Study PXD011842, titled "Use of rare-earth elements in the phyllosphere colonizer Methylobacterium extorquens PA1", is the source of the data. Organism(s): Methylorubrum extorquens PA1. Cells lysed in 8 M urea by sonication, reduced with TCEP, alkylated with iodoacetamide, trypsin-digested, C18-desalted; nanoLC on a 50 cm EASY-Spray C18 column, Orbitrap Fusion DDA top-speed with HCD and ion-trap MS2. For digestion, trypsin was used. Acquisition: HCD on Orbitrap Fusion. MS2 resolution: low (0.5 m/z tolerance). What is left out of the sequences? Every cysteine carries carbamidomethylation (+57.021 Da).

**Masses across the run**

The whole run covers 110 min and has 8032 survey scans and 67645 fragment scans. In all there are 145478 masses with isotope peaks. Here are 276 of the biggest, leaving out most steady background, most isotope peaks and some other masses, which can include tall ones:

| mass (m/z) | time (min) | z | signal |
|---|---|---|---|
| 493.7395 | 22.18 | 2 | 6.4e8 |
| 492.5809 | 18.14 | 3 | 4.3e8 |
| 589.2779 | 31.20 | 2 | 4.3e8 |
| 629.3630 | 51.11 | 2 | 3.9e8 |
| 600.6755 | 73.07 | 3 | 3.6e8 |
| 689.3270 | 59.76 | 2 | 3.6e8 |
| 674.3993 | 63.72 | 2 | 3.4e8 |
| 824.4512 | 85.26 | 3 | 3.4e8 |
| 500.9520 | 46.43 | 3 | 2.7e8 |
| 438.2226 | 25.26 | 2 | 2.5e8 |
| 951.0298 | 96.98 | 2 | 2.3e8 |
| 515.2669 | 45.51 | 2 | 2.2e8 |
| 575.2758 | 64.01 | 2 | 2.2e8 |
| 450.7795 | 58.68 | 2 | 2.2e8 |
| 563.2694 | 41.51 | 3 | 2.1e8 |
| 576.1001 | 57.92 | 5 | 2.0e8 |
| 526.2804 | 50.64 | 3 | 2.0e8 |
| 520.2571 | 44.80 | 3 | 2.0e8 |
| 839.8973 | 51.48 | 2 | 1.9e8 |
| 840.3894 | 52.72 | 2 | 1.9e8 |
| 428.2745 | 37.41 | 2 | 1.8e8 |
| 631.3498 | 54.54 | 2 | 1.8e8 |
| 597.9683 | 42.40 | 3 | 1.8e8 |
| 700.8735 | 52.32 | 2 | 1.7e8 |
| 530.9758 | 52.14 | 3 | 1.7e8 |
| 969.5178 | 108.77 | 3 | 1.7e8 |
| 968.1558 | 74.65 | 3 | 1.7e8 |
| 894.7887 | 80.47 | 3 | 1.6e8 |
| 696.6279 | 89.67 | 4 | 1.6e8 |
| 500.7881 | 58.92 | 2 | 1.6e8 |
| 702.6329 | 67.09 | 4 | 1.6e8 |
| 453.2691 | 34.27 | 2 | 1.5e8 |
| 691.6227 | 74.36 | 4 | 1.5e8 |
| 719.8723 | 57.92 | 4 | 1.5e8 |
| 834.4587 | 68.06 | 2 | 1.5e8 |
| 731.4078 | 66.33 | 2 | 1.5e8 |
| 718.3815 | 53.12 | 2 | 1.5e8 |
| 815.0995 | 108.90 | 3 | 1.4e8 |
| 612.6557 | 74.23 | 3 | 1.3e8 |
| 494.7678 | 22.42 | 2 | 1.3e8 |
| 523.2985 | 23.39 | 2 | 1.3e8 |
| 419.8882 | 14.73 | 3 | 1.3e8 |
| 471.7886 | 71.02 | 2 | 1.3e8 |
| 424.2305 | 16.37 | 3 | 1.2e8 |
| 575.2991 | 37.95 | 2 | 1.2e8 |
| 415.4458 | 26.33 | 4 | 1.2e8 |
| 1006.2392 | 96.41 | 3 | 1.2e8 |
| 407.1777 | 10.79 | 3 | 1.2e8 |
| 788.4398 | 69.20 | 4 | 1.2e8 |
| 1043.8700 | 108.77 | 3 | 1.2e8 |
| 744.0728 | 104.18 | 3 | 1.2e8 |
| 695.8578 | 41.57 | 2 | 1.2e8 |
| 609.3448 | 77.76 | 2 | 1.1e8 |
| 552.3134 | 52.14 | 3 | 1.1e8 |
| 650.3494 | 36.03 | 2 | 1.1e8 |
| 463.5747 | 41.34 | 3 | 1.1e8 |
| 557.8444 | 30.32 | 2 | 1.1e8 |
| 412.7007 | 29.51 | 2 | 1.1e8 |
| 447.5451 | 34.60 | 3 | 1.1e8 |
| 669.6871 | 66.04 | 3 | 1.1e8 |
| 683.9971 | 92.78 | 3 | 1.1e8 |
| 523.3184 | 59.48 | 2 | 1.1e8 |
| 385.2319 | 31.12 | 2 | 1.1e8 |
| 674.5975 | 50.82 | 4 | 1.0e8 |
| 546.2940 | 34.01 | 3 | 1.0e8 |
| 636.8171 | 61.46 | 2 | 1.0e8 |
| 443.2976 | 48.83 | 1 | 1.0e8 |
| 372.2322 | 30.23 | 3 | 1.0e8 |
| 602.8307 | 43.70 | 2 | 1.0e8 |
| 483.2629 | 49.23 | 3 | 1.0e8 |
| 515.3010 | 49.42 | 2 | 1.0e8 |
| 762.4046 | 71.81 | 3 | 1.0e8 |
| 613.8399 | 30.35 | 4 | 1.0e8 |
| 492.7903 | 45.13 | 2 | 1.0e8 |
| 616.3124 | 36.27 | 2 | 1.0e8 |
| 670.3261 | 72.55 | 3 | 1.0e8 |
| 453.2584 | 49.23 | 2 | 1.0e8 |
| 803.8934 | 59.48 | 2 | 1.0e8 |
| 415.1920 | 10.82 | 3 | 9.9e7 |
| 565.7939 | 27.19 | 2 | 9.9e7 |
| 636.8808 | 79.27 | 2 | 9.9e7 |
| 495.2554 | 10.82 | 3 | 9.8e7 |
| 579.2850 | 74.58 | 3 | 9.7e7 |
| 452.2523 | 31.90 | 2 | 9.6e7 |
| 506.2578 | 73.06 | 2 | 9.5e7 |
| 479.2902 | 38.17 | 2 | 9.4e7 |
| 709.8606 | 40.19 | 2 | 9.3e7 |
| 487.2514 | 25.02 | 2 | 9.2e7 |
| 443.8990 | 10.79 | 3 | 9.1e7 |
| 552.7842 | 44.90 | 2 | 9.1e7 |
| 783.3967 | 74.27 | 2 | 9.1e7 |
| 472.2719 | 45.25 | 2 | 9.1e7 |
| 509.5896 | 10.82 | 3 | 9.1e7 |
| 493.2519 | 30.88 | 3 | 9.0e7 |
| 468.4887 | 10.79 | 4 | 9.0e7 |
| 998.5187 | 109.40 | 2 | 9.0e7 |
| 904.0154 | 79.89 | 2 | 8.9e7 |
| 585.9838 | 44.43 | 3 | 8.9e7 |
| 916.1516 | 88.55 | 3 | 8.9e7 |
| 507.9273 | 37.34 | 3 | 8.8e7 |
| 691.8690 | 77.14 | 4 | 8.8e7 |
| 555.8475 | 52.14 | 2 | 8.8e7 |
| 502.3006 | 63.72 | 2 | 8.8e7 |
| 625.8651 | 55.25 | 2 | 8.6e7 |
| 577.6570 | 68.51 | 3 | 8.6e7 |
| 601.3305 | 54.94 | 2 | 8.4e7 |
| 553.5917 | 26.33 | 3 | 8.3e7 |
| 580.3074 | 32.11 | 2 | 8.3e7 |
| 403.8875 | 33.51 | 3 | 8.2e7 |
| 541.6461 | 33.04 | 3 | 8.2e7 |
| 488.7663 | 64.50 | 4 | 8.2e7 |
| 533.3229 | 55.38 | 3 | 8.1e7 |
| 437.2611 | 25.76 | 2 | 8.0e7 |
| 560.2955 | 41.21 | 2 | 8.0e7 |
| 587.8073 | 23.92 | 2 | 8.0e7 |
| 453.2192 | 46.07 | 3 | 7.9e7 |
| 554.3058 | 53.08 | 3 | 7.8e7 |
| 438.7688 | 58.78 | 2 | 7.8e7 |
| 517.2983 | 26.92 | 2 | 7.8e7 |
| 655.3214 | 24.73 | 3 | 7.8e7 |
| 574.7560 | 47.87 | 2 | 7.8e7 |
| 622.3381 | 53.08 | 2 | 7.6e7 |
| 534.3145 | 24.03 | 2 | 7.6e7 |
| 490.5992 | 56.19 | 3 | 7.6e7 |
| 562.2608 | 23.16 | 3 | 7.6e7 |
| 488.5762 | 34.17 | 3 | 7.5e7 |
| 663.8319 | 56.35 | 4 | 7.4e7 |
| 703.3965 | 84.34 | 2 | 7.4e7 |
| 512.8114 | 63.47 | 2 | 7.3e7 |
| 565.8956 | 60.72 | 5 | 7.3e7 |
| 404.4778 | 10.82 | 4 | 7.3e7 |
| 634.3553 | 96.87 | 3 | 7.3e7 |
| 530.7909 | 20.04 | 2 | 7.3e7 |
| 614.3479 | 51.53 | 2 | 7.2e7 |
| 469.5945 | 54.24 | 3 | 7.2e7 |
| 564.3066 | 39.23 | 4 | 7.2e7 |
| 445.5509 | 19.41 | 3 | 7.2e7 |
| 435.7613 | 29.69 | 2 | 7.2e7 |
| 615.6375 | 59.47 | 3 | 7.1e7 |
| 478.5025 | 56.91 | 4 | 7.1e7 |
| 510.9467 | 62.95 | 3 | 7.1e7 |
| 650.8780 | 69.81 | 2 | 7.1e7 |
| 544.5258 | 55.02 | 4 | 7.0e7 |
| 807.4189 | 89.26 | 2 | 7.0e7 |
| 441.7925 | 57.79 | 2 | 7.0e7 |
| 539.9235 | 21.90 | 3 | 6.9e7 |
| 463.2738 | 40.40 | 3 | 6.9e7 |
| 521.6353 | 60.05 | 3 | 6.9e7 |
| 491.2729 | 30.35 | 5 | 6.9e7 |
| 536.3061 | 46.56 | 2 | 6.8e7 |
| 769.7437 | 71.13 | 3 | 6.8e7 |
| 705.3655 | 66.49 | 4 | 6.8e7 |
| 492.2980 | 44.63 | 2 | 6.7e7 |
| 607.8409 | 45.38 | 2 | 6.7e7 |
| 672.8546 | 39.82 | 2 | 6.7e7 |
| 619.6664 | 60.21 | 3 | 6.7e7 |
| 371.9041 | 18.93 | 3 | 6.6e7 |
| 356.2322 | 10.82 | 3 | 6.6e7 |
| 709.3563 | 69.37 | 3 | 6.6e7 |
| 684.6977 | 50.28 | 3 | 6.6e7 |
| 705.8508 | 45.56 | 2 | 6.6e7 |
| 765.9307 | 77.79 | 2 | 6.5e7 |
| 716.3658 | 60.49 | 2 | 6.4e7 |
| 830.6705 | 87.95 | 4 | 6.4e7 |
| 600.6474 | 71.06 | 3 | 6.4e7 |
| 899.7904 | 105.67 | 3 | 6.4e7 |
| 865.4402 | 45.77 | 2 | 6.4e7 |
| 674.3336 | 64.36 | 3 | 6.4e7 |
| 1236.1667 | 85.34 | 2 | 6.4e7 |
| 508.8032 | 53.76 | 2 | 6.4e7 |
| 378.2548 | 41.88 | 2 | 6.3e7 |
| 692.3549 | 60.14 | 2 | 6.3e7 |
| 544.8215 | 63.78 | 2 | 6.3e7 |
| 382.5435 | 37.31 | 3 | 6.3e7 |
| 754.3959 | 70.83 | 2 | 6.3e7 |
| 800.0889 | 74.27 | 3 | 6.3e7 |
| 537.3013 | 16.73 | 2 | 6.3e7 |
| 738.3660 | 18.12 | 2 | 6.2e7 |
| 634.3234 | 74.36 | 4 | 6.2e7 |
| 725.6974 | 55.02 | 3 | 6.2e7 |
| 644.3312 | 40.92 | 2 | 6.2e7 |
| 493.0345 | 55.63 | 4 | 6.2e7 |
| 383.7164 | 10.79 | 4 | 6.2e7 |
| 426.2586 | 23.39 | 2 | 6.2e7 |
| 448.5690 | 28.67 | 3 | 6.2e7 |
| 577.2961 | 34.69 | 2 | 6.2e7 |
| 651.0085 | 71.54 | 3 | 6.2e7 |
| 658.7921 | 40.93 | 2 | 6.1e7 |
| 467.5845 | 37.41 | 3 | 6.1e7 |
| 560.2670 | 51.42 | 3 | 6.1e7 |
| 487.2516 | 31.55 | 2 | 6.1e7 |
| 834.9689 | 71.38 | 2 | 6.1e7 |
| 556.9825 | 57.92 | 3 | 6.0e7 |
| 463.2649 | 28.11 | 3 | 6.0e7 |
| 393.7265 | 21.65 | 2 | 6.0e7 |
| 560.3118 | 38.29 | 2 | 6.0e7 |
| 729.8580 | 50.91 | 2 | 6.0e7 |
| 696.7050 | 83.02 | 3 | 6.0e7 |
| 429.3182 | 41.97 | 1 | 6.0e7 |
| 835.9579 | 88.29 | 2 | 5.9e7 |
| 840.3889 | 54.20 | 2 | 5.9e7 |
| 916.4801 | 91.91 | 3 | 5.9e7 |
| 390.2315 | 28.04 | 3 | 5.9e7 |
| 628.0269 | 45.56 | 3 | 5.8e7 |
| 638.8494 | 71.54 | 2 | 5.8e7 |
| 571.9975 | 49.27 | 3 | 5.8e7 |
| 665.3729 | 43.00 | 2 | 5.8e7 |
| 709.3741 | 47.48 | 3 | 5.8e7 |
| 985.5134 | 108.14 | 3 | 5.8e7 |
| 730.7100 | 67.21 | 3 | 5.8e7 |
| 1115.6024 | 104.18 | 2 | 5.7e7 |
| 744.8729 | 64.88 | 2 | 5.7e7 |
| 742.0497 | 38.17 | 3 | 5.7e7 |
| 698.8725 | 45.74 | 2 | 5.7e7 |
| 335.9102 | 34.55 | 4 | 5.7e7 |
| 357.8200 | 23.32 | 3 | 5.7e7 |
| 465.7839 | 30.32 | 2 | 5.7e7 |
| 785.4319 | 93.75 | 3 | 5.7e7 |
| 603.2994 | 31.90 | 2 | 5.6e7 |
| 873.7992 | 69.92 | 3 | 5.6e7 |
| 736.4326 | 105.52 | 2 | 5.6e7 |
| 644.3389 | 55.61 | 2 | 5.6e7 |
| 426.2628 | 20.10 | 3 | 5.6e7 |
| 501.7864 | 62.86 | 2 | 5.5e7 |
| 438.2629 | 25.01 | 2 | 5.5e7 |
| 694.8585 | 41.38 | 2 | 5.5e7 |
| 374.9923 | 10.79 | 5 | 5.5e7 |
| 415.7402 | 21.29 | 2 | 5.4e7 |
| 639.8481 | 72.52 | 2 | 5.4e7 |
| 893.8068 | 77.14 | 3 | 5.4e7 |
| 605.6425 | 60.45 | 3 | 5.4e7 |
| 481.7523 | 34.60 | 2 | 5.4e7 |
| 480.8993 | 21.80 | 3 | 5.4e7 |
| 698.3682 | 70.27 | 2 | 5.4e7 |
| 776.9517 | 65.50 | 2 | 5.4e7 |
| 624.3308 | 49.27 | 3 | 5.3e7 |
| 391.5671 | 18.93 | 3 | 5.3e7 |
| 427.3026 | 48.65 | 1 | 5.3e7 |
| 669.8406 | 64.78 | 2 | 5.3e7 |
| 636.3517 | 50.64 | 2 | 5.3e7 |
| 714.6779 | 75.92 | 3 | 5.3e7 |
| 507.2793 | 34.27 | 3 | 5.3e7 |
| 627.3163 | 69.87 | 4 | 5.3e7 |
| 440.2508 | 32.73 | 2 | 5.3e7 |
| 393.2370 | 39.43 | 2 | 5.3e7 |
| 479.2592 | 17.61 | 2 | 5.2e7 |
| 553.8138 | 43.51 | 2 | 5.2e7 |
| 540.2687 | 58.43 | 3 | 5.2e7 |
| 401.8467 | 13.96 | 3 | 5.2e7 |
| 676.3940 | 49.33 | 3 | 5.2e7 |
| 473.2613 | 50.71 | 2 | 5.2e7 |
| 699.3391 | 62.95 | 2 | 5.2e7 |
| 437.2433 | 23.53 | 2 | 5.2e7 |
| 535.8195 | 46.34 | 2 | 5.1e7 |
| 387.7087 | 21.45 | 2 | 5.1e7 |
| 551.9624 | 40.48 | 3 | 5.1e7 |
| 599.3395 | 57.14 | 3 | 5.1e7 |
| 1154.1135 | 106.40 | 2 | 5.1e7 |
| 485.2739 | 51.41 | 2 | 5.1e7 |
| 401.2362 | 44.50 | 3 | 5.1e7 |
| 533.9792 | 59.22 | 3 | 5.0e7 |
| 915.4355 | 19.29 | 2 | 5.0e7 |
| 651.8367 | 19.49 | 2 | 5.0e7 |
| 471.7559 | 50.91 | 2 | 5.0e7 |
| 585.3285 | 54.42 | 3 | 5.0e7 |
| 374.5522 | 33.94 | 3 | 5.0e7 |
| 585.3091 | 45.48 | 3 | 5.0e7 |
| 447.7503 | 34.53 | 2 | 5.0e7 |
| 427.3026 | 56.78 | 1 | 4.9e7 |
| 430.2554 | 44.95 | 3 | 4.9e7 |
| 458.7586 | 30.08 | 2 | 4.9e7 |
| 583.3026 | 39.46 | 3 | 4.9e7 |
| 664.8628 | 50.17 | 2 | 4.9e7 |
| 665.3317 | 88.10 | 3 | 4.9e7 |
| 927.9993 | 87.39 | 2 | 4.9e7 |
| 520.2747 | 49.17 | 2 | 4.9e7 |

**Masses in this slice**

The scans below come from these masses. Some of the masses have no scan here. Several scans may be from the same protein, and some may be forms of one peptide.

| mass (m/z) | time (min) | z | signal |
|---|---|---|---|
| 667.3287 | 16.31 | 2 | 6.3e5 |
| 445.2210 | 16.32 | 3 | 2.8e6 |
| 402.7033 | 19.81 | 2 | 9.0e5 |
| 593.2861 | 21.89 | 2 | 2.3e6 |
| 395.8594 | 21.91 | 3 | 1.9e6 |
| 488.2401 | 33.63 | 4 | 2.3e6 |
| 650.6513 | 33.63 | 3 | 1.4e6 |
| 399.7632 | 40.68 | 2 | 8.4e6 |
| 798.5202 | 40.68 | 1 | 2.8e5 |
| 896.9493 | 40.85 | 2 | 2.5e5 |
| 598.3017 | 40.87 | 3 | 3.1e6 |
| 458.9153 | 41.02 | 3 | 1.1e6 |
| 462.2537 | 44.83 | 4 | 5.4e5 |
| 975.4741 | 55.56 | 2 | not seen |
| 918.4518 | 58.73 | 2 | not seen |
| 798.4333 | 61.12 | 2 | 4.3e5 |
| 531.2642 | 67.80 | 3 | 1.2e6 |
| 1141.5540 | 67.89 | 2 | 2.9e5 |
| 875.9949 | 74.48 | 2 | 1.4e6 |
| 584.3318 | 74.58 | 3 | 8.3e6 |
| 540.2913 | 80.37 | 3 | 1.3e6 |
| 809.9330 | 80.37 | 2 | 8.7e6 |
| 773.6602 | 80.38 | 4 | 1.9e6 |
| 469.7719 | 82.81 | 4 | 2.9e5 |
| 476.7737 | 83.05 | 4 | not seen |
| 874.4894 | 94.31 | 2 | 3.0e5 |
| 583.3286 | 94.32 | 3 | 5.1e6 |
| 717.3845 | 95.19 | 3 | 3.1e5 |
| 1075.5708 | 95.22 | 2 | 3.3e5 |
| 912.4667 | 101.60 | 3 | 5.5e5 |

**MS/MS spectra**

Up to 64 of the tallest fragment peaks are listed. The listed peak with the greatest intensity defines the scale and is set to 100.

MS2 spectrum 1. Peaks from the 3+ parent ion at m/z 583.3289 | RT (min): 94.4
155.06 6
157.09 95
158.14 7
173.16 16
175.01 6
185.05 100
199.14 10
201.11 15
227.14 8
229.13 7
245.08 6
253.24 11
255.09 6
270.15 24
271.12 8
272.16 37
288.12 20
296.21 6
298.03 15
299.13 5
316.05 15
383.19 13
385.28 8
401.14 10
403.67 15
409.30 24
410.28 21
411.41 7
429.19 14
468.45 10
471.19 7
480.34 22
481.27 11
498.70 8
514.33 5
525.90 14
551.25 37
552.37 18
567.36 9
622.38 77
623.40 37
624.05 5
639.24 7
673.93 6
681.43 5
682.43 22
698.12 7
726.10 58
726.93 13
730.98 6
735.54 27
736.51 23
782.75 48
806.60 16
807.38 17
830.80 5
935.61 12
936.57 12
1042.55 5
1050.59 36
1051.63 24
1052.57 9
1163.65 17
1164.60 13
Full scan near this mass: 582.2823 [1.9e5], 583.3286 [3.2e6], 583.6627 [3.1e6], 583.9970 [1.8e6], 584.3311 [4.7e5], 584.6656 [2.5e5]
Fragment ions:
a2 or y1-H2O 157.09
b2 185.05
y2-NH3 255.09
y2 272.16
b4 385.28
y8++ 403.67
y3 409.30
y9++ 468.45
y4 480.34
y10++ 525.90
y5 551.25
y5 M+1 552.37
b6-H2O 567.36
y6 622.38
y6 M+1 623.40
y13++ 682.43
y14++ 726.10
y7 735.54
y15++ 782.75
y8 806.60
y9 935.61
y10 1050.59
y10 M+1 1051.63
y11 1163.65
y11 M+1 1164.60
Rank 1: ALLSSILDEAIAAAHPR
P(correct): 0.99

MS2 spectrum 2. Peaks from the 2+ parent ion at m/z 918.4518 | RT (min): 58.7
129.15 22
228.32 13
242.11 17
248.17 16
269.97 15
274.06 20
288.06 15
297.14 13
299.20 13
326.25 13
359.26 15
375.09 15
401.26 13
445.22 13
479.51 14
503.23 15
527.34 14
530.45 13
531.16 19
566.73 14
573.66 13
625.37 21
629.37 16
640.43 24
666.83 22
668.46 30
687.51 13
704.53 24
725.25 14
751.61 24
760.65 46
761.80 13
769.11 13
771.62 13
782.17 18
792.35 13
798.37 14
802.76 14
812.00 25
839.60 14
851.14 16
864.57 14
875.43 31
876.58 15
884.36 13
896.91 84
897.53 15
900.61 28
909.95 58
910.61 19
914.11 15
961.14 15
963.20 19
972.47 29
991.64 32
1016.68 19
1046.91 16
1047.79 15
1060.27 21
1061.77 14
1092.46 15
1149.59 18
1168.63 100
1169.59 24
Fragment ions:
y2 248.17
b2 274.06
a3 375.09
a5 503.23
b5 531.16
b6 668.46
y8 760.65
y8 M+1 761.80
y9 875.43
y9 M+1 876.58
y10 972.47
y12 1168.63
y12 M+1 1169.59
Rank 1: [+43.0058]-MVEAGHPVPDAAGIEATK
P(correct): 0.35

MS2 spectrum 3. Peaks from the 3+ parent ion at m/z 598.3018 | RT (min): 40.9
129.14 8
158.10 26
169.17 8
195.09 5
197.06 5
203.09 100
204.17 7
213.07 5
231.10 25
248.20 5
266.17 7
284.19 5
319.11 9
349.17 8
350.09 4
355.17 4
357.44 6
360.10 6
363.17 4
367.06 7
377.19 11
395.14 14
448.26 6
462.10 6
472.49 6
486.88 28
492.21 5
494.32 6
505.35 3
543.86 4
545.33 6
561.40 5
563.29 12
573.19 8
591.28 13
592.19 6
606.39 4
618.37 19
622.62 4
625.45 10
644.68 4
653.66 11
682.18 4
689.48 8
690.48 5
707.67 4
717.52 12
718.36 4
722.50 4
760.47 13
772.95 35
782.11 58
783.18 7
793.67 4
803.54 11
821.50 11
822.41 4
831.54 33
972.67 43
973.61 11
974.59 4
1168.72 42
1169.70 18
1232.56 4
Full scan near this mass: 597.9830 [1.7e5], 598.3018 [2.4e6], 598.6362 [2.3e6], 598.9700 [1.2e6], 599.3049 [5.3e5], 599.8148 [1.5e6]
Fragment ions:
y1-H2O 129.14
a2 203.09
b2 231.10
y2 248.20
y3 319.11
b3 360.10
y4 448.26
y10++ 486.88
y5 561.40
y6 618.37
b6 625.45
y13++ 653.66
y14++ 682.18
y7 689.48
y15++ 717.52
b7 722.50
y8 760.47
y16-H2O++ or b16++ 772.95
y16++ 782.11
b8-H2O 803.54
b8 821.50
b8 M+1 822.41
y17++ 831.54
y10 972.67
y10 M+1 973.61
y12 1168.72
y12 M+1 1169.70
b13 1232.56
Rank 1: MVEAGHPVPDAAGIEATK
P(correct): 0.99

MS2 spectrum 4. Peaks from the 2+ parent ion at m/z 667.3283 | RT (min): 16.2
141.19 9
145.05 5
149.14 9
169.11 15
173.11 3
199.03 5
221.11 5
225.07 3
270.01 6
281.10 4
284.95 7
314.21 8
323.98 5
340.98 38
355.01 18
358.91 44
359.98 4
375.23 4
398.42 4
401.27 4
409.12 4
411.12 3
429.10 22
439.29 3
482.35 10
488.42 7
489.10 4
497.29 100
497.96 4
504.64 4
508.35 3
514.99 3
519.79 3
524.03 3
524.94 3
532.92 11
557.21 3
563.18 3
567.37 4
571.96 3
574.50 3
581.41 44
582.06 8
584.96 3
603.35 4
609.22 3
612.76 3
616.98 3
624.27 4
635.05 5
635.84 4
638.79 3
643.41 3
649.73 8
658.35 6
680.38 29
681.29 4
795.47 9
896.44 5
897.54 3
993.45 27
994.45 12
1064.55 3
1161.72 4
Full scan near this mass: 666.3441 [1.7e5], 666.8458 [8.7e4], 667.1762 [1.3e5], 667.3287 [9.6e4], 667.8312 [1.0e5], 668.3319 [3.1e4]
Fragment ions:
a2 145.05
b2 173.11
b3 270.01
b4 or y6++ 340.98
y3 375.23
y9++ 497.29
y10++ 532.92
y11++ 581.41
y12++ 616.98
precursor-H2O++ 658.35
y6 680.38
y6 M+1 681.29
y7 795.47
y8 896.44
y8 M+1 897.54
y9 993.45
y9 M+1 994.45
y10 1064.55
Rank 1: TAPAPTDPAHAER
P(correct): 0.99

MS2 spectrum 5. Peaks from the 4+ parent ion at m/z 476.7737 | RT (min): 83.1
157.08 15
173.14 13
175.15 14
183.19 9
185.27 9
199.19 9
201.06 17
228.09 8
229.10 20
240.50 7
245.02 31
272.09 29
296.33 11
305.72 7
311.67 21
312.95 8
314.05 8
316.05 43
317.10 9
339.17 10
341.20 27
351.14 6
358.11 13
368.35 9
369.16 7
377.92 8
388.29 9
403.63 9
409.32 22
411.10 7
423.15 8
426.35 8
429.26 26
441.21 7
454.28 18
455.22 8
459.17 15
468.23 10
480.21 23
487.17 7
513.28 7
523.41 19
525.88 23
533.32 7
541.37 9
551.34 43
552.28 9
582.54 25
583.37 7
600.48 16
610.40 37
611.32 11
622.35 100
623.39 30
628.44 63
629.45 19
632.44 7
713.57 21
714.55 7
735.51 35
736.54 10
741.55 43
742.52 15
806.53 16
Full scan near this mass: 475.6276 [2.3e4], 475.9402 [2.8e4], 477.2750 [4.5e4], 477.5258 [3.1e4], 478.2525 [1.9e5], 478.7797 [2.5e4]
Against scan 1, this peptide measures about 156.10 Da heavier. The peaks in common include that scan's y3, y4, y5, y6, y7, y8, y9++ and y10++. Moved by the same mass: that scan's b2 to 341.20 (b3 here), b4 to 541.37 (b5 here).
Fragment ions:
y1-H2O 157.08
y1 175.15
b2 228.09
y2 272.09
b3 341.20
y10+++ 351.14
y7++ 368.35
y3 409.32
a4 or y12+++ 426.35
b4 454.28
y9++ 468.23
y4 480.21
b5-H2O 523.41
y10++ 525.88
y5-H2O 533.32
b5 541.37
y5 551.34
y5 M+1 552.28
y11++ 582.54
b6-H2O 610.40
b6-H2O M+1 611.32
y6 622.35
y6 M+1 623.39
b6 628.44
b6 M+1 629.45
y7 735.51
y7 M+1 736.54
b7 741.55
b7 M+1 742.52
y8 806.53
Rank 1: RALLSSILDEAIAAAHPR
P(correct): 0.99

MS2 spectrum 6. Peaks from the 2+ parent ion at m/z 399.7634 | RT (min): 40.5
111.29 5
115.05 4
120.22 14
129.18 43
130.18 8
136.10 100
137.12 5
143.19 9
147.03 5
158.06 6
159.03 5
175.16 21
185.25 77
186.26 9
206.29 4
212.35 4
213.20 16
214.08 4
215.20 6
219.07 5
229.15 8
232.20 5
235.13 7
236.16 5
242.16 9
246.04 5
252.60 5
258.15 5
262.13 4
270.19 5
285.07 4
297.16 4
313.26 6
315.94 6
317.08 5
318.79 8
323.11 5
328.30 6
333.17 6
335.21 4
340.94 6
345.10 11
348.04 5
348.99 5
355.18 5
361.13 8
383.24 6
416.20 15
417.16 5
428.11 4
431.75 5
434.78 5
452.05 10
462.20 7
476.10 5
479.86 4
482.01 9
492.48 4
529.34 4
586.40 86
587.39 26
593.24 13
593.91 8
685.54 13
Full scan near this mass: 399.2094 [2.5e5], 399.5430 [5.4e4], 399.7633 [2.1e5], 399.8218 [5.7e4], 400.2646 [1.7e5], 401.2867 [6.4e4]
Fragment ions:
y1 175.16
a2 185.25
b2 213.20
y2-NH3 229.15
a3 242.16
b3 270.19
b4 383.24
y4 416.20
y4 M+1 417.16
y5 529.34
y6 586.40
y6 M+1 587.39
y7 685.54
Rank 1: IVGLAVAR
P(correct): 0.99

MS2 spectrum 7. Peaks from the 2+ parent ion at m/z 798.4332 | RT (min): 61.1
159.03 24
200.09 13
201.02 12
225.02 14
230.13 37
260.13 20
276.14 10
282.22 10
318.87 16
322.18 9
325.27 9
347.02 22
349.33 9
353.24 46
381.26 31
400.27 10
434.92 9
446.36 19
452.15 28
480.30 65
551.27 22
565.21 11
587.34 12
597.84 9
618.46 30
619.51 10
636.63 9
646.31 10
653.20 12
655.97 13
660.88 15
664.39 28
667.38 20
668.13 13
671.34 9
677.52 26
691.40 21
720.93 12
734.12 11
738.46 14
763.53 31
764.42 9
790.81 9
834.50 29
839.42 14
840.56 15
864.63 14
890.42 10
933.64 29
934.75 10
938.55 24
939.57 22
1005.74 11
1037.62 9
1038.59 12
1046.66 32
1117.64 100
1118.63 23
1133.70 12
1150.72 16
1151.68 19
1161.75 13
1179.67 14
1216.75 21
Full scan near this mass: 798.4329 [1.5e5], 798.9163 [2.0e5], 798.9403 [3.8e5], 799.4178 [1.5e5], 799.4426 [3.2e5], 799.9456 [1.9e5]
Fragment ions:
b2 276.14
b3 347.02
b4 446.36
y13++ 660.88
y6 667.38
y7 738.46
y8 839.42
b8-H2O 840.56
y9 938.55
y10 1037.62
y11-NH3 1133.70
y11 1150.72
Rank 1: CDAVLVVTAPAPVQR
P(correct): 0.90

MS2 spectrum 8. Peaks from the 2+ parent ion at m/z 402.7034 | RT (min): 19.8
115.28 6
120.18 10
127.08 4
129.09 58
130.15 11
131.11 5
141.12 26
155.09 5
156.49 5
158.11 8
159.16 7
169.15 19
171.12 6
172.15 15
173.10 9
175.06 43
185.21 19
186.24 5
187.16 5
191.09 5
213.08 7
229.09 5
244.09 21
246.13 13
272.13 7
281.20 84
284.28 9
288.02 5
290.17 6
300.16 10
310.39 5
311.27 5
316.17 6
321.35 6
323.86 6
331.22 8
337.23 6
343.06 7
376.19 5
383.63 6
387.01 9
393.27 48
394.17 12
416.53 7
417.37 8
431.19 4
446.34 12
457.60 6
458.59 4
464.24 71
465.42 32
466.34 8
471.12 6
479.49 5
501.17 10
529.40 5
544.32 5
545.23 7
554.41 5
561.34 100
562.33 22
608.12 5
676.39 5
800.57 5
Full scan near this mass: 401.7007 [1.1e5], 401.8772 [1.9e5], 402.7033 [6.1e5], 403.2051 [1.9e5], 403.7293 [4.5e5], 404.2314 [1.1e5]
Fragment ions:
imm(F) 120.18
b2 129.09
y1-NH3 158.11
y1 175.06
y2-NH3 229.09
b3 244.09
y2 246.13
y5++ 281.20
y3-NH3 376.19
y3 393.27
y4 464.24
y5-NH3 544.32
y5 561.34
y5 M+1 562.33
y6 676.39
Rank 1: AGDPAFAR
P(correct): 0.99

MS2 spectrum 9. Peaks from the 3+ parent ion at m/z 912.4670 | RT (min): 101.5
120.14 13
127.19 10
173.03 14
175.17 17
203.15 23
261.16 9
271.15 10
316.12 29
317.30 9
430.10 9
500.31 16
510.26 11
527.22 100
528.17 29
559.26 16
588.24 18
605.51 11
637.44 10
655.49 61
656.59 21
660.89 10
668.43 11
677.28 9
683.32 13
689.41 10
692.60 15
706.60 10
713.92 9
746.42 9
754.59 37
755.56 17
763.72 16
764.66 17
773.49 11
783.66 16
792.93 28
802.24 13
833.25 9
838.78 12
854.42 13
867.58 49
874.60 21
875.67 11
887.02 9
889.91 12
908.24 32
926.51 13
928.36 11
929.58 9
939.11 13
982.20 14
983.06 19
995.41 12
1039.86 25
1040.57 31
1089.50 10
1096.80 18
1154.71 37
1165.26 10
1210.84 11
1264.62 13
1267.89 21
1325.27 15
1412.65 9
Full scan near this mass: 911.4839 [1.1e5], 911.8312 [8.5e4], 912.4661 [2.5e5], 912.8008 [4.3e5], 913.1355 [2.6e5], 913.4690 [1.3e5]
Fragment ions:
imm(F) 120.14
y1 175.17
b2 203.15
b3 316.12
y5-NH3 510.26
y5 527.22
y5 M+1 528.17
b10++ 559.26
y6-H2O 637.44
y6 655.49
y6 M+1 656.59
b12++ 706.60
y7 754.59
y7 M+1 755.56
b7 773.49
b14-H2O++ 783.66
y8 867.58
y18++ 982.20
y19++ or y10 1039.86
b19++ 1040.57
y22++ 1210.84
b11 1264.62
Rank 1: AMLLDNDSTRFFATIGDLVQPGPTR
P(correct): 0.99

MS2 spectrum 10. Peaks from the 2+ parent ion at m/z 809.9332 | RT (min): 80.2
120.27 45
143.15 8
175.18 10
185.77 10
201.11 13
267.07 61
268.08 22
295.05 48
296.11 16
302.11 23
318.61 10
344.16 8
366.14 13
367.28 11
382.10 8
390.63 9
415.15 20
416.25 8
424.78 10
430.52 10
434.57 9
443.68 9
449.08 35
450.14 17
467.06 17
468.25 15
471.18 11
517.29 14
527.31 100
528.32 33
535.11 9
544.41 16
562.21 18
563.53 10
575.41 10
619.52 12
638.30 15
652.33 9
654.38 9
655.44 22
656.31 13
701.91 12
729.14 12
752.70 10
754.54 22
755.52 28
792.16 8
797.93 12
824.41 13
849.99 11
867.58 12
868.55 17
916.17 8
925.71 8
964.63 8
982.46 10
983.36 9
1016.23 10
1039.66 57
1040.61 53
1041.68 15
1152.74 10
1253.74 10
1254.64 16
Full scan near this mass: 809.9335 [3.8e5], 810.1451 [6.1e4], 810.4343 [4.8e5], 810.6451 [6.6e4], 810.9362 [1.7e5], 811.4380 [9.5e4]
Relative to scan 9, the neutral mass is about 1116.53 Da lighter. The peaks in common include scan 9's y1, y5, y6, y7 and y8.
Fragment ions:
y1 175.18
a2 267.07
b2 295.05
b3 366.14
y4 430.52
y8++ 434.57
b4-H2O 449.08
b4 467.06
y5 527.31
y5 M+1 528.32
b5-H2O 562.21
b6-H2O 619.52
y6-NH3 638.30
y6 655.44
y7 754.54
y8 867.58
y9 982.46
y10 1039.66
y11 1152.74
y12 1253.74
Rank 1: FFATIGDLVQPGPTR
P(correct): 0.99

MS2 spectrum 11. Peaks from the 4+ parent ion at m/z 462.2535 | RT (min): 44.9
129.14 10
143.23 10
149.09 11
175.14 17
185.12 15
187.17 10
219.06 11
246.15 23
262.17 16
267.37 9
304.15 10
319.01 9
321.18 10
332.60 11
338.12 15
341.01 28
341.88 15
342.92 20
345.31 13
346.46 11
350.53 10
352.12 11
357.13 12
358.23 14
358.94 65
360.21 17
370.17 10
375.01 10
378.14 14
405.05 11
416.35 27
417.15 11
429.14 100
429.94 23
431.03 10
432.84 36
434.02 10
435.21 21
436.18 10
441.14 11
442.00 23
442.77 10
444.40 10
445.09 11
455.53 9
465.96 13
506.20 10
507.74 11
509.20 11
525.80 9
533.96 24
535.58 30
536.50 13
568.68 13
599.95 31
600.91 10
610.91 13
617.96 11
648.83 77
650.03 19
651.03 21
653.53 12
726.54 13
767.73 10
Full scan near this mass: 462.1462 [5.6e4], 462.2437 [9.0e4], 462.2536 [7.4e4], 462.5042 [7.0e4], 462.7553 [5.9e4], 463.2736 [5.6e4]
Fragment ions:
y1 175.14
y2 246.15
y3 345.31
y4 416.35
y12+++ 432.84
b4-NH3 435.21
y10++ 535.58
y11++ 599.95
y12++ 648.83
y14++ 726.54
Rank 1: QEHGVPEDRIVGLAVAR
P(correct): 0.99

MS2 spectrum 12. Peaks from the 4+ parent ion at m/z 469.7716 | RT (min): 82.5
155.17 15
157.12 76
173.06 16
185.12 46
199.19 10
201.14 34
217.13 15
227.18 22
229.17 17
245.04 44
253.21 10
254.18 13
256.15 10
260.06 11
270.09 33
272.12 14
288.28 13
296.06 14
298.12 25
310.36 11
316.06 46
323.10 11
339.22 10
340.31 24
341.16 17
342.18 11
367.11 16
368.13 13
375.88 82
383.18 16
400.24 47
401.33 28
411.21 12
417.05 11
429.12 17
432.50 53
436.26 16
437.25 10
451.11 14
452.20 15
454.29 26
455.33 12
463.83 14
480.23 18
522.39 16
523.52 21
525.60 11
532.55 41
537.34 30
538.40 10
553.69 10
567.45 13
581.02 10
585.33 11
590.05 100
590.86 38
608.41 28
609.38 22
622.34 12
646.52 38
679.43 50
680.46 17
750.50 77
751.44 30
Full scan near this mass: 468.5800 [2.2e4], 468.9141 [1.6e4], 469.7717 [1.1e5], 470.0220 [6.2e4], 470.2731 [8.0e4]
Compared with scan 1, the neutral mass is about 128.09 Da heavier. Shared peaks include scan 1's b2. Moved by the same mass: scan 1's y2 to 400.24 (y3 here), y3 to 537.34 (y4 here), y4 to 608.41 (y5 here), y5 to 679.43 (y6 here), y6 to 750.50 (y7 here).
Fragment ions:
a2 157.12
b2 185.12
y7++ 375.88
y3 400.24
y8++ 432.50
b5-H2O 454.29
y10++ 532.55
y4 537.34
y4 M+1 538.40
b6 585.33
y11++ 590.05
y5 608.41
y12++ 646.52
y6 679.43
y7 750.50
y7 M+1 751.44
Rank 1: ALLSSILDEAIAAAHPRK
P(correct): 0.99

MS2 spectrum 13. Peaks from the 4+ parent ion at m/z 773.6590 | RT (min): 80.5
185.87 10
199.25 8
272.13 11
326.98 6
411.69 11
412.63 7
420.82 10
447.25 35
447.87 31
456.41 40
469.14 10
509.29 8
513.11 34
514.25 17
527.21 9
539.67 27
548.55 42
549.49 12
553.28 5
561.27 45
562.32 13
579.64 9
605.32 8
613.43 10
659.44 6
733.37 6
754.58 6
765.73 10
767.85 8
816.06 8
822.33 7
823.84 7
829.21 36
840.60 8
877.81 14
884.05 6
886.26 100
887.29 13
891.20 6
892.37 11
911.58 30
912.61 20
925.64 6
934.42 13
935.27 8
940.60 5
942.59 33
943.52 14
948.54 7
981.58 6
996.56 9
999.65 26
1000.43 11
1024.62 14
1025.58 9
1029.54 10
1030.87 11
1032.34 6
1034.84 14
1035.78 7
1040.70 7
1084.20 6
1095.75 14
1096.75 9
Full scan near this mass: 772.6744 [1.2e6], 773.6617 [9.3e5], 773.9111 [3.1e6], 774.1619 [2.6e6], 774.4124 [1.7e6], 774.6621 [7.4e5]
Fragment ions:
b8++ 420.82
y4-NH3 or b9-H2O++ 447.25
b9++ 456.41
b10++ 513.11
b5 527.21
b11++ 548.55
y16+++ 553.28
y5 561.27
y5 M+1 562.32
y6-NH3 659.44
y7 733.37
y16++ 829.21
b8 840.60
y17++ 886.26
b9 911.58
b9 M+1 912.61
y18++ 942.59
b19++ 981.58
a10 996.56
b10 1024.62
b10 M+1 1025.58
y10 1029.54
b20++ 1032.34
y20++ 1034.84
b11 1095.75
b11 M+1 1096.75
Rank 1: RGISLPESALALLNDPANETPKAGDPAFAR
P(correct): 0.99

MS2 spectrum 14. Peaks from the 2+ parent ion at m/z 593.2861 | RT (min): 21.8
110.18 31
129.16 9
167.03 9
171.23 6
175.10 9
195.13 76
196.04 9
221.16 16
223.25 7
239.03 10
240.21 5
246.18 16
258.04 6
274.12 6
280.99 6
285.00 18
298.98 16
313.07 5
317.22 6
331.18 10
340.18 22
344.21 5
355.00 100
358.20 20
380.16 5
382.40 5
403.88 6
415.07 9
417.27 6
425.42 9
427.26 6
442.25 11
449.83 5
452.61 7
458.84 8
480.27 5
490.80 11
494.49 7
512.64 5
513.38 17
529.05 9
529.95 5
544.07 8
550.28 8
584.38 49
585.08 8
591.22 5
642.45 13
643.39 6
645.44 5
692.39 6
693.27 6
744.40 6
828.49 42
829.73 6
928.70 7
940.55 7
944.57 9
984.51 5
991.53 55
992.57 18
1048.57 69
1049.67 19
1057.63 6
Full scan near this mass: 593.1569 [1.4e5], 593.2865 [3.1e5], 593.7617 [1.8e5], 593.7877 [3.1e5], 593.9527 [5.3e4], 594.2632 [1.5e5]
Fragment ions:
a2 167.03
y1 175.10
b2 195.13
b3-H2O 340.18
b3 358.20
b4 or y8++ 415.07
y4 442.25
y5 513.38
precursor-H2O++ 584.38
y6 642.45
y6 M+1 643.39
b7 744.40
y8 828.49
y9 991.53
y9 M+1 992.57
y10 1048.57
y10 M+1 1049.67
Rank 1: HGYGEEAPGIR
P(correct): 0.99

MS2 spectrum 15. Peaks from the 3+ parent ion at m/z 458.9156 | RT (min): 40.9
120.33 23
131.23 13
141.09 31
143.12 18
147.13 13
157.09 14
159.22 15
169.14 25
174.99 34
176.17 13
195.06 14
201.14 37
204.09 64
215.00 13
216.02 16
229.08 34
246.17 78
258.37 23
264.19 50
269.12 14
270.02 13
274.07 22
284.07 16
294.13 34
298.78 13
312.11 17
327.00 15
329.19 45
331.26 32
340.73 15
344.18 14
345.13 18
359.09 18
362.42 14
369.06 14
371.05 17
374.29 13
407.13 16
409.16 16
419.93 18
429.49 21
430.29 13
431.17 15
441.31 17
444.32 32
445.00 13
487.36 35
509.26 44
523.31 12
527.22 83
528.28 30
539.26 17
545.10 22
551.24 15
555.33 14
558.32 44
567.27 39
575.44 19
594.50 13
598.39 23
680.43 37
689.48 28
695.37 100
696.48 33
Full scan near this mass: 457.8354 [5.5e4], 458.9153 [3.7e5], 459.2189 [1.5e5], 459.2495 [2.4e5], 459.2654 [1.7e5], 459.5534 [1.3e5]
Fragment ions:
y1-H2O 157.09
y1 174.99
a2 246.17
b2 274.07
y3 329.19
b6++ 340.73
a3 345.13
y5 527.22
y5 M+1 528.28
y11++ 551.24
b5 567.27
y6 598.39
b6 680.43
y7 695.37
y7 M+1 696.48
Rank 1: CLVGHLPAPTPGR
P(correct): 0.99

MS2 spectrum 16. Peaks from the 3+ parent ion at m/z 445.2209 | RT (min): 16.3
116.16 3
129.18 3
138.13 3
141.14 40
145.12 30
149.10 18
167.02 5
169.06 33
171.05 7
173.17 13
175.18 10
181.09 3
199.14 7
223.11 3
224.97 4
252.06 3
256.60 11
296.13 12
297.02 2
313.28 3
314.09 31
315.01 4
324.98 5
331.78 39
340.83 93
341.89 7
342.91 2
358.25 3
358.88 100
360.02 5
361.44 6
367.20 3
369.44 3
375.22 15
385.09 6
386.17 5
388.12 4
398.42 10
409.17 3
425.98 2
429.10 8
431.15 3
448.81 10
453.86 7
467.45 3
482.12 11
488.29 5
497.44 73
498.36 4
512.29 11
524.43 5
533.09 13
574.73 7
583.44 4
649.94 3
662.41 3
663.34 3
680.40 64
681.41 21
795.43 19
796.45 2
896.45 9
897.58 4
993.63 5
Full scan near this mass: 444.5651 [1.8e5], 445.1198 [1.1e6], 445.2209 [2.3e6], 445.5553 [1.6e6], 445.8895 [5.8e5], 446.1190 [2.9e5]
Same neutral mass as scan 4, in a different charge state and at about the same time. Recurring here: that scan's b2, y3, y6, y7, y8, y9, y9++ and y10++.
Fragment ions:
a2 145.12
b2 173.17
y1 175.18
y4++ 256.60
y9+++ or y6-H2O++ 331.78
y6++ 340.83
y3-NH3 358.25
y3 375.22
y7++ 398.42
y8++ 448.81
y9++ 497.44
y4 512.29
y10++ 533.09
y5 583.44
y6-H2O 662.41
y6 680.40
y6 M+1 681.41
y7 795.43
y7 M+1 796.45
y8 896.45
y8 M+1 897.58
y9 993.63
Rank 1: TAPAPTDPAHAER
P(correct): 0.99

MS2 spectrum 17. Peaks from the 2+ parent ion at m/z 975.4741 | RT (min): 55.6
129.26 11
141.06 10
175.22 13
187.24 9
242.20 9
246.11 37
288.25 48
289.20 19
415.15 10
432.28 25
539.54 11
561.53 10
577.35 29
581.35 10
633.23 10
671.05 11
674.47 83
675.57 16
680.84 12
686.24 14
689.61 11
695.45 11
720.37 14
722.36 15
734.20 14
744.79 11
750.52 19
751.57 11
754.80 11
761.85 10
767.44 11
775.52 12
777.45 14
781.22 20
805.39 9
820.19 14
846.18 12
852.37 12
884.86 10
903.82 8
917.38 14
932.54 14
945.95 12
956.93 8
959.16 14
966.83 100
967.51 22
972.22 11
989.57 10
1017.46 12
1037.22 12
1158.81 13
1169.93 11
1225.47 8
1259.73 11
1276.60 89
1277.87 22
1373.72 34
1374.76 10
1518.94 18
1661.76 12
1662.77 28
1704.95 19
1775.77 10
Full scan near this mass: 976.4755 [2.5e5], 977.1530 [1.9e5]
Fragment ions:
a1 129.26
y1 175.22
y2 246.11
y4 432.28
y5 561.53
b5 577.35
y6 or b6 674.47
b13++ 695.45
precursor-H2O++ 966.83
a9 989.57
b9 1017.46
b12-NH3 or y12-NH3 1259.73
y12 1276.60
y13 1373.72
y13 M+1 1374.76
b14 1518.94
b16 1704.95
b17 1775.77
Rank 1: RAGYEPVMLGSDLEGEAR
P(correct): 0.99

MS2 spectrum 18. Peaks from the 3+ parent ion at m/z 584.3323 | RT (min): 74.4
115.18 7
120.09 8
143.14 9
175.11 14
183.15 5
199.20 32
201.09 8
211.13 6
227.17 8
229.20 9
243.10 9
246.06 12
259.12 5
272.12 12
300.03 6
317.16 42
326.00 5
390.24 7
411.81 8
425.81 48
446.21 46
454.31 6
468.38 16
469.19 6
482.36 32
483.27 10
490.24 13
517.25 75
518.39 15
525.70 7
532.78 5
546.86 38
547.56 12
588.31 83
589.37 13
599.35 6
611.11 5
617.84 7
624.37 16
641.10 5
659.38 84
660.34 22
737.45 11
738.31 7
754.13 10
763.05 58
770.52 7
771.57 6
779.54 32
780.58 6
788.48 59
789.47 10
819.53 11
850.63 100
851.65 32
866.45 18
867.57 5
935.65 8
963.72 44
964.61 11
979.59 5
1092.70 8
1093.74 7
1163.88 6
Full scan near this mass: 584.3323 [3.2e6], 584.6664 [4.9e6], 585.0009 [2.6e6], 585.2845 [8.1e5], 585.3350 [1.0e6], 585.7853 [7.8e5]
Fragment ions:
y1 175.11
a2 199.20
b2 227.17
y2-NH3 229.20
y2 246.06
y5++ 259.12
y3 317.16
b7++ 390.24
b8++ 425.81
y4 446.21
b4 454.31
b9++ 482.36
y5 517.25
y5 M+1 518.39
b10++ 546.86
y6 588.31
y6 M+1 589.37
b12++ 617.84
y7 659.38
y7 M+1 660.34
y15++ 763.05
b7 779.54
b7 M+1 780.58
y8 788.48
y8 M+1 789.47
y16++ 819.53
b8 850.63
b8 M+1 851.65
b9 963.72
b9 M+1 964.61
b10 1092.70
b10 M+1 1093.74
Rank 1: IIARPIDALEAAAEAAR
P(correct): 0.99

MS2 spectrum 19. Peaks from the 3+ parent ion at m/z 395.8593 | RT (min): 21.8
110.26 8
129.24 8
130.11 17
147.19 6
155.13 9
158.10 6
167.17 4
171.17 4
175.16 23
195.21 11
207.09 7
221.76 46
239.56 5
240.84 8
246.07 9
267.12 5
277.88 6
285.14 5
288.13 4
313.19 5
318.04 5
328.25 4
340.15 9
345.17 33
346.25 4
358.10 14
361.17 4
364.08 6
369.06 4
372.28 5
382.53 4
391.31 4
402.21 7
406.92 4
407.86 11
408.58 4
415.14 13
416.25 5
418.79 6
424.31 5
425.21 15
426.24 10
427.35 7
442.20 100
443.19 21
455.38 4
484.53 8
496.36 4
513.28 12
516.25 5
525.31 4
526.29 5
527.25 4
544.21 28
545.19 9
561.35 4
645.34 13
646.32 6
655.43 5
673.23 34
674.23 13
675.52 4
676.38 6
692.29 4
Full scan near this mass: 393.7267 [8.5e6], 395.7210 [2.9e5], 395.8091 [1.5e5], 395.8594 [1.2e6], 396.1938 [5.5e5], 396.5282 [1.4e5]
Same neutral mass as scan 14, at another charge and at about the same time. The peaks in common include that scan's b2, b3, y1, y4 and y5.
Fragment ions:
y1-NH3 158.10
y1 175.16
b2 195.21
y4++ 221.76
y2 288.13
b3-H2O 340.15
y3 345.17
b3 358.10
b4 415.14
y4-NH3 425.21
y4 442.20
y4 M+1 443.19
y5 513.28
b5 544.21
b5 M+1 545.19
b6 673.23
b6 M+1 674.23
Rank 1: HGYGEEAPGIR
P(correct): 0.99

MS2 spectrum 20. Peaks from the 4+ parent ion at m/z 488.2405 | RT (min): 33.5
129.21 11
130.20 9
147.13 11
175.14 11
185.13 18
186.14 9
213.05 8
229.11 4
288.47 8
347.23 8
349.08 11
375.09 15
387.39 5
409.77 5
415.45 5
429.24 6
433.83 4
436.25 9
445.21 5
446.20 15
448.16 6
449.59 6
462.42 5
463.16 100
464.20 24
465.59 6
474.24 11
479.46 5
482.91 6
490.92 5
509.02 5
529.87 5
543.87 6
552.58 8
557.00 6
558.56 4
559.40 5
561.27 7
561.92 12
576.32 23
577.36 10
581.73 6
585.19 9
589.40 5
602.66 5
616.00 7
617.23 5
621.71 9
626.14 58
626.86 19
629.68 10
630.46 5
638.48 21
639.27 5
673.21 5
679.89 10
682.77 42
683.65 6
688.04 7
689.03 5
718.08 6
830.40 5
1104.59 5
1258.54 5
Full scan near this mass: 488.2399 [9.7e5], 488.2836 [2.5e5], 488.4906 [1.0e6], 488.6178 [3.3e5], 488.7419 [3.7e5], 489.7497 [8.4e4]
Fragment ions:
a1 129.21
y1 175.14
y2-NH3 229.11
y3 375.09
b7++ 387.39
b4 448.16
b5-H2O 559.40
y5 561.27
y11++ 589.40
b12-H2O++ or y12-H2O++ 629.68
Rank 1: RAGYEPVMLGSDLEGEAR
P(correct): 0.98

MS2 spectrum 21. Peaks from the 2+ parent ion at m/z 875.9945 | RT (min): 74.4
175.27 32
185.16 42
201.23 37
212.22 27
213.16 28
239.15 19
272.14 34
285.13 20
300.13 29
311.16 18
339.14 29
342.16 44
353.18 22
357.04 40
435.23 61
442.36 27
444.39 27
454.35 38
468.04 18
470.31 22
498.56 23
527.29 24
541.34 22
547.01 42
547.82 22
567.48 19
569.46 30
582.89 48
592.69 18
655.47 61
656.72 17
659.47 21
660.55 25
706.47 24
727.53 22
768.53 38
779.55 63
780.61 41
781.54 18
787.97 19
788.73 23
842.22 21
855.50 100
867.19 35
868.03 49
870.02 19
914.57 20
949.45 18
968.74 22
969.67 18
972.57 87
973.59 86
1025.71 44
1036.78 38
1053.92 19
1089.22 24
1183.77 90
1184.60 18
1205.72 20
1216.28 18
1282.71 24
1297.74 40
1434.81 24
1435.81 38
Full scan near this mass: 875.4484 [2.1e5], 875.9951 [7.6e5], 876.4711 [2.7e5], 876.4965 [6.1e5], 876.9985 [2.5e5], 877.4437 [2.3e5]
The same neutral mass as scan 18, at another charge and at about the same time. Recurring here: that scan's b4, b7, b10++, y1 and y7.
Fragment ions:
y1 175.27
y3-NH3 300.13
y9-H2O++ 442.36
b4 454.35
b10++ 547.01
y7 659.47
y14++ 727.53
b7 779.55
b7 M+1 780.61
precursor-H2O++ 867.19
y10 972.57
y13 1297.74
b14 1434.81
Rank 1: IIARPIDALEAAAEAAR
P(correct): 0.90

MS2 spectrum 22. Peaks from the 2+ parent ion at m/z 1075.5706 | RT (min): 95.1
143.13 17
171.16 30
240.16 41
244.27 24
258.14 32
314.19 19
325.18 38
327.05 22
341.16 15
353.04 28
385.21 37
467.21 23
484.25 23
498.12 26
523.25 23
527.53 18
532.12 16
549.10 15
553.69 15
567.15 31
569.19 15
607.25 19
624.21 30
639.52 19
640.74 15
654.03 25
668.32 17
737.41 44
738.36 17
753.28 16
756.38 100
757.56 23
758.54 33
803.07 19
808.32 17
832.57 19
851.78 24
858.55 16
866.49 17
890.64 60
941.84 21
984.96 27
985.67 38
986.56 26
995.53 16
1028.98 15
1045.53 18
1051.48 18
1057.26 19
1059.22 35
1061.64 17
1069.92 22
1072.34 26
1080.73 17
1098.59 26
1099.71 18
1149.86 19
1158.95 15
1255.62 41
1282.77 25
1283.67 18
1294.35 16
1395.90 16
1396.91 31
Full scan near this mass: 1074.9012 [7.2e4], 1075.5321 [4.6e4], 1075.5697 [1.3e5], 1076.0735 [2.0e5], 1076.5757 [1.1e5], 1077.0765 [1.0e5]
Fragment ions:
a2 143.13
b2 171.16
b3-H2O 240.16
y2 244.27
b3 258.14
b8-H2O 737.41
b8-H2O M+1 738.36
y7 756.38
y7 M+1 757.56
y17++ 890.64
y9 985.67
y9 M+1 986.56
y10 1098.59
y10 M+1 1099.71
y12 1282.77
y12 M+1 1283.67
y13 1395.90
Rank 1: GISLPESALALLNDPANETPK
P(correct): 0.90

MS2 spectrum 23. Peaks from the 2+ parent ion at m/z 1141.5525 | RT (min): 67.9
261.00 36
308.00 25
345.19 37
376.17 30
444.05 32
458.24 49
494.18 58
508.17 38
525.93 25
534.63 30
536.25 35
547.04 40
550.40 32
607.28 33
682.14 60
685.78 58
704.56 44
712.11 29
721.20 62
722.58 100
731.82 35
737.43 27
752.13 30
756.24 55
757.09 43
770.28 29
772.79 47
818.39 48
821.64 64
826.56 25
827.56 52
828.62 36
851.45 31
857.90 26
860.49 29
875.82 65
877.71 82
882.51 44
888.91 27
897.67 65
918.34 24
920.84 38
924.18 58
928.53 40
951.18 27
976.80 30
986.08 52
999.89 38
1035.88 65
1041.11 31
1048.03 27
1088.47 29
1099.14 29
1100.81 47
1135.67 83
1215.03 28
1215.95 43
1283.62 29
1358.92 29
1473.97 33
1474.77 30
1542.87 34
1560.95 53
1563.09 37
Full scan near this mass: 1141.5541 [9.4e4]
Fragment ions: nothing assigned
Rank 1: unassigned

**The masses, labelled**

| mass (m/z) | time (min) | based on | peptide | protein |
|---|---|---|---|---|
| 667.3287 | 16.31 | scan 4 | TAPAPTDPAHAER | Glycerate kinase (A0AAX3WA75) |
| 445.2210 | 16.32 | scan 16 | TAPAPTDPAHAER | Glycerate kinase (A0AAX3WA75) |
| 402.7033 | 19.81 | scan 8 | AGDPAFAR | Glycerate kinase (A0AAX3WA75) |
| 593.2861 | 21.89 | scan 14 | HGYGEEAPGIR | Glycerate kinase (A0AAX3WA75) |
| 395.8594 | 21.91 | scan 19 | HGYGEEAPGIR | Glycerate kinase (A0AAX3WA75) |
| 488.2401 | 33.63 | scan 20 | RAGYEPVMLGSDLEGEAR | Glycerate kinase (A0AAX3WA75) |
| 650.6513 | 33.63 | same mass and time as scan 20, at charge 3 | RAGYEPVMLGSDLEGEAR | Glycerate kinase (A0AAX3WA75) |
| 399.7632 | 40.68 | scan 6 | IVGLAVAR | Glycerate kinase (A0AAX3WA75) |
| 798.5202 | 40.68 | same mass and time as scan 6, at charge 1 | IVGLAVAR | Glycerate kinase (A0AAX3WA75) |
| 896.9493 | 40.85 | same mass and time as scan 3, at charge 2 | MVEAGHPVPDAAGIEATK | Glycerate kinase (A0AAX3WA75) |
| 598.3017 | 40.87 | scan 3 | MVEAGHPVPDAAGIEATK | Glycerate kinase (A0AAX3WA75) |
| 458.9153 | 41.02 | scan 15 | CLVGHLPAPTPGR | Glycerate kinase (A0AAX3WA75) |
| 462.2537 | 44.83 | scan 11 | QEHGVPEDRIVGLAVAR | Glycerate kinase (A0AAX3WA75) |
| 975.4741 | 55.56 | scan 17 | RAGYEPVMLGSDLEGEAR | Glycerate kinase (A0AAX3WA75) |
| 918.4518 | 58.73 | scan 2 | [+43.0058]-MVEAGHPVPDAAGIEATK (only a guess) | Glycerate kinase (A0AAX3WA75), if the peptide is right |
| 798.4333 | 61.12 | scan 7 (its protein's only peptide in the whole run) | CDAVLVVTAPAPVQR | coaE (rests on one peptide) |
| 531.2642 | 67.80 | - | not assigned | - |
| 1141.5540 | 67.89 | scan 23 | not assigned | - |
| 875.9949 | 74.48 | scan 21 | IIARPIDALEAAAEAAR | Glycerate kinase (A0AAX3WA75) |
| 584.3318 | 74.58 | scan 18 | IIARPIDALEAAAEAAR | Glycerate kinase (A0AAX3WA75) |
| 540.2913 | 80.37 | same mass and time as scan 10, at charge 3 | FFATIGDLVQPGPTR | Glycerate kinase (A0AAX3WA75) |
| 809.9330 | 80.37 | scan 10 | FFATIGDLVQPGPTR | Glycerate kinase (A0AAX3WA75) |
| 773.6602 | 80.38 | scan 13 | RGISLPESALALLNDPANETPKAGDPAFAR | Glycerate kinase (A0AAX3WA75) |
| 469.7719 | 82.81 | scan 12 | ALLSSILDEAIAAAHPRK | Glycerate kinase (A0AAX3WA75) |
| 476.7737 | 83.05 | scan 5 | RALLSSILDEAIAAAHPR | Glycerate kinase (A0AAX3WA75) |
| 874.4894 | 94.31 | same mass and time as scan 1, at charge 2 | ALLSSILDEAIAAAHPR | Glycerate kinase (A0AAX3WA75) |
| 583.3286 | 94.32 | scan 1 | ALLSSILDEAIAAAHPR | Glycerate kinase (A0AAX3WA75) |
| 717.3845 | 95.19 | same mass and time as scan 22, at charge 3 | GISLPESALALLNDPANETPK | Glycerate kinase (A0AAX3WA75) |
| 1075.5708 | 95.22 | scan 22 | GISLPESALALLNDPANETPK | Glycerate kinase (A0AAX3WA75) |
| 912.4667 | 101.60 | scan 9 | AMLLDNDSTRFFATIGDLVQPGPTR | Glycerate kinase (A0AAX3WA75) |

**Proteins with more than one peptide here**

- Scans 1, 3, 4, 5, 6, 8, 9, 10, 11, 12, 13, 14, 15, 16, 17, 18, 19, 20, 21 and 22: 16 peptides of Glycerate kinase (KEC54_15440, A0AAX3WA75, Methylorubrum extorquens). These scans cover residues 2-46, 69-114, 233-262, 267-301 and 401-425 of its 437 residues. Scan 2 may belong here too.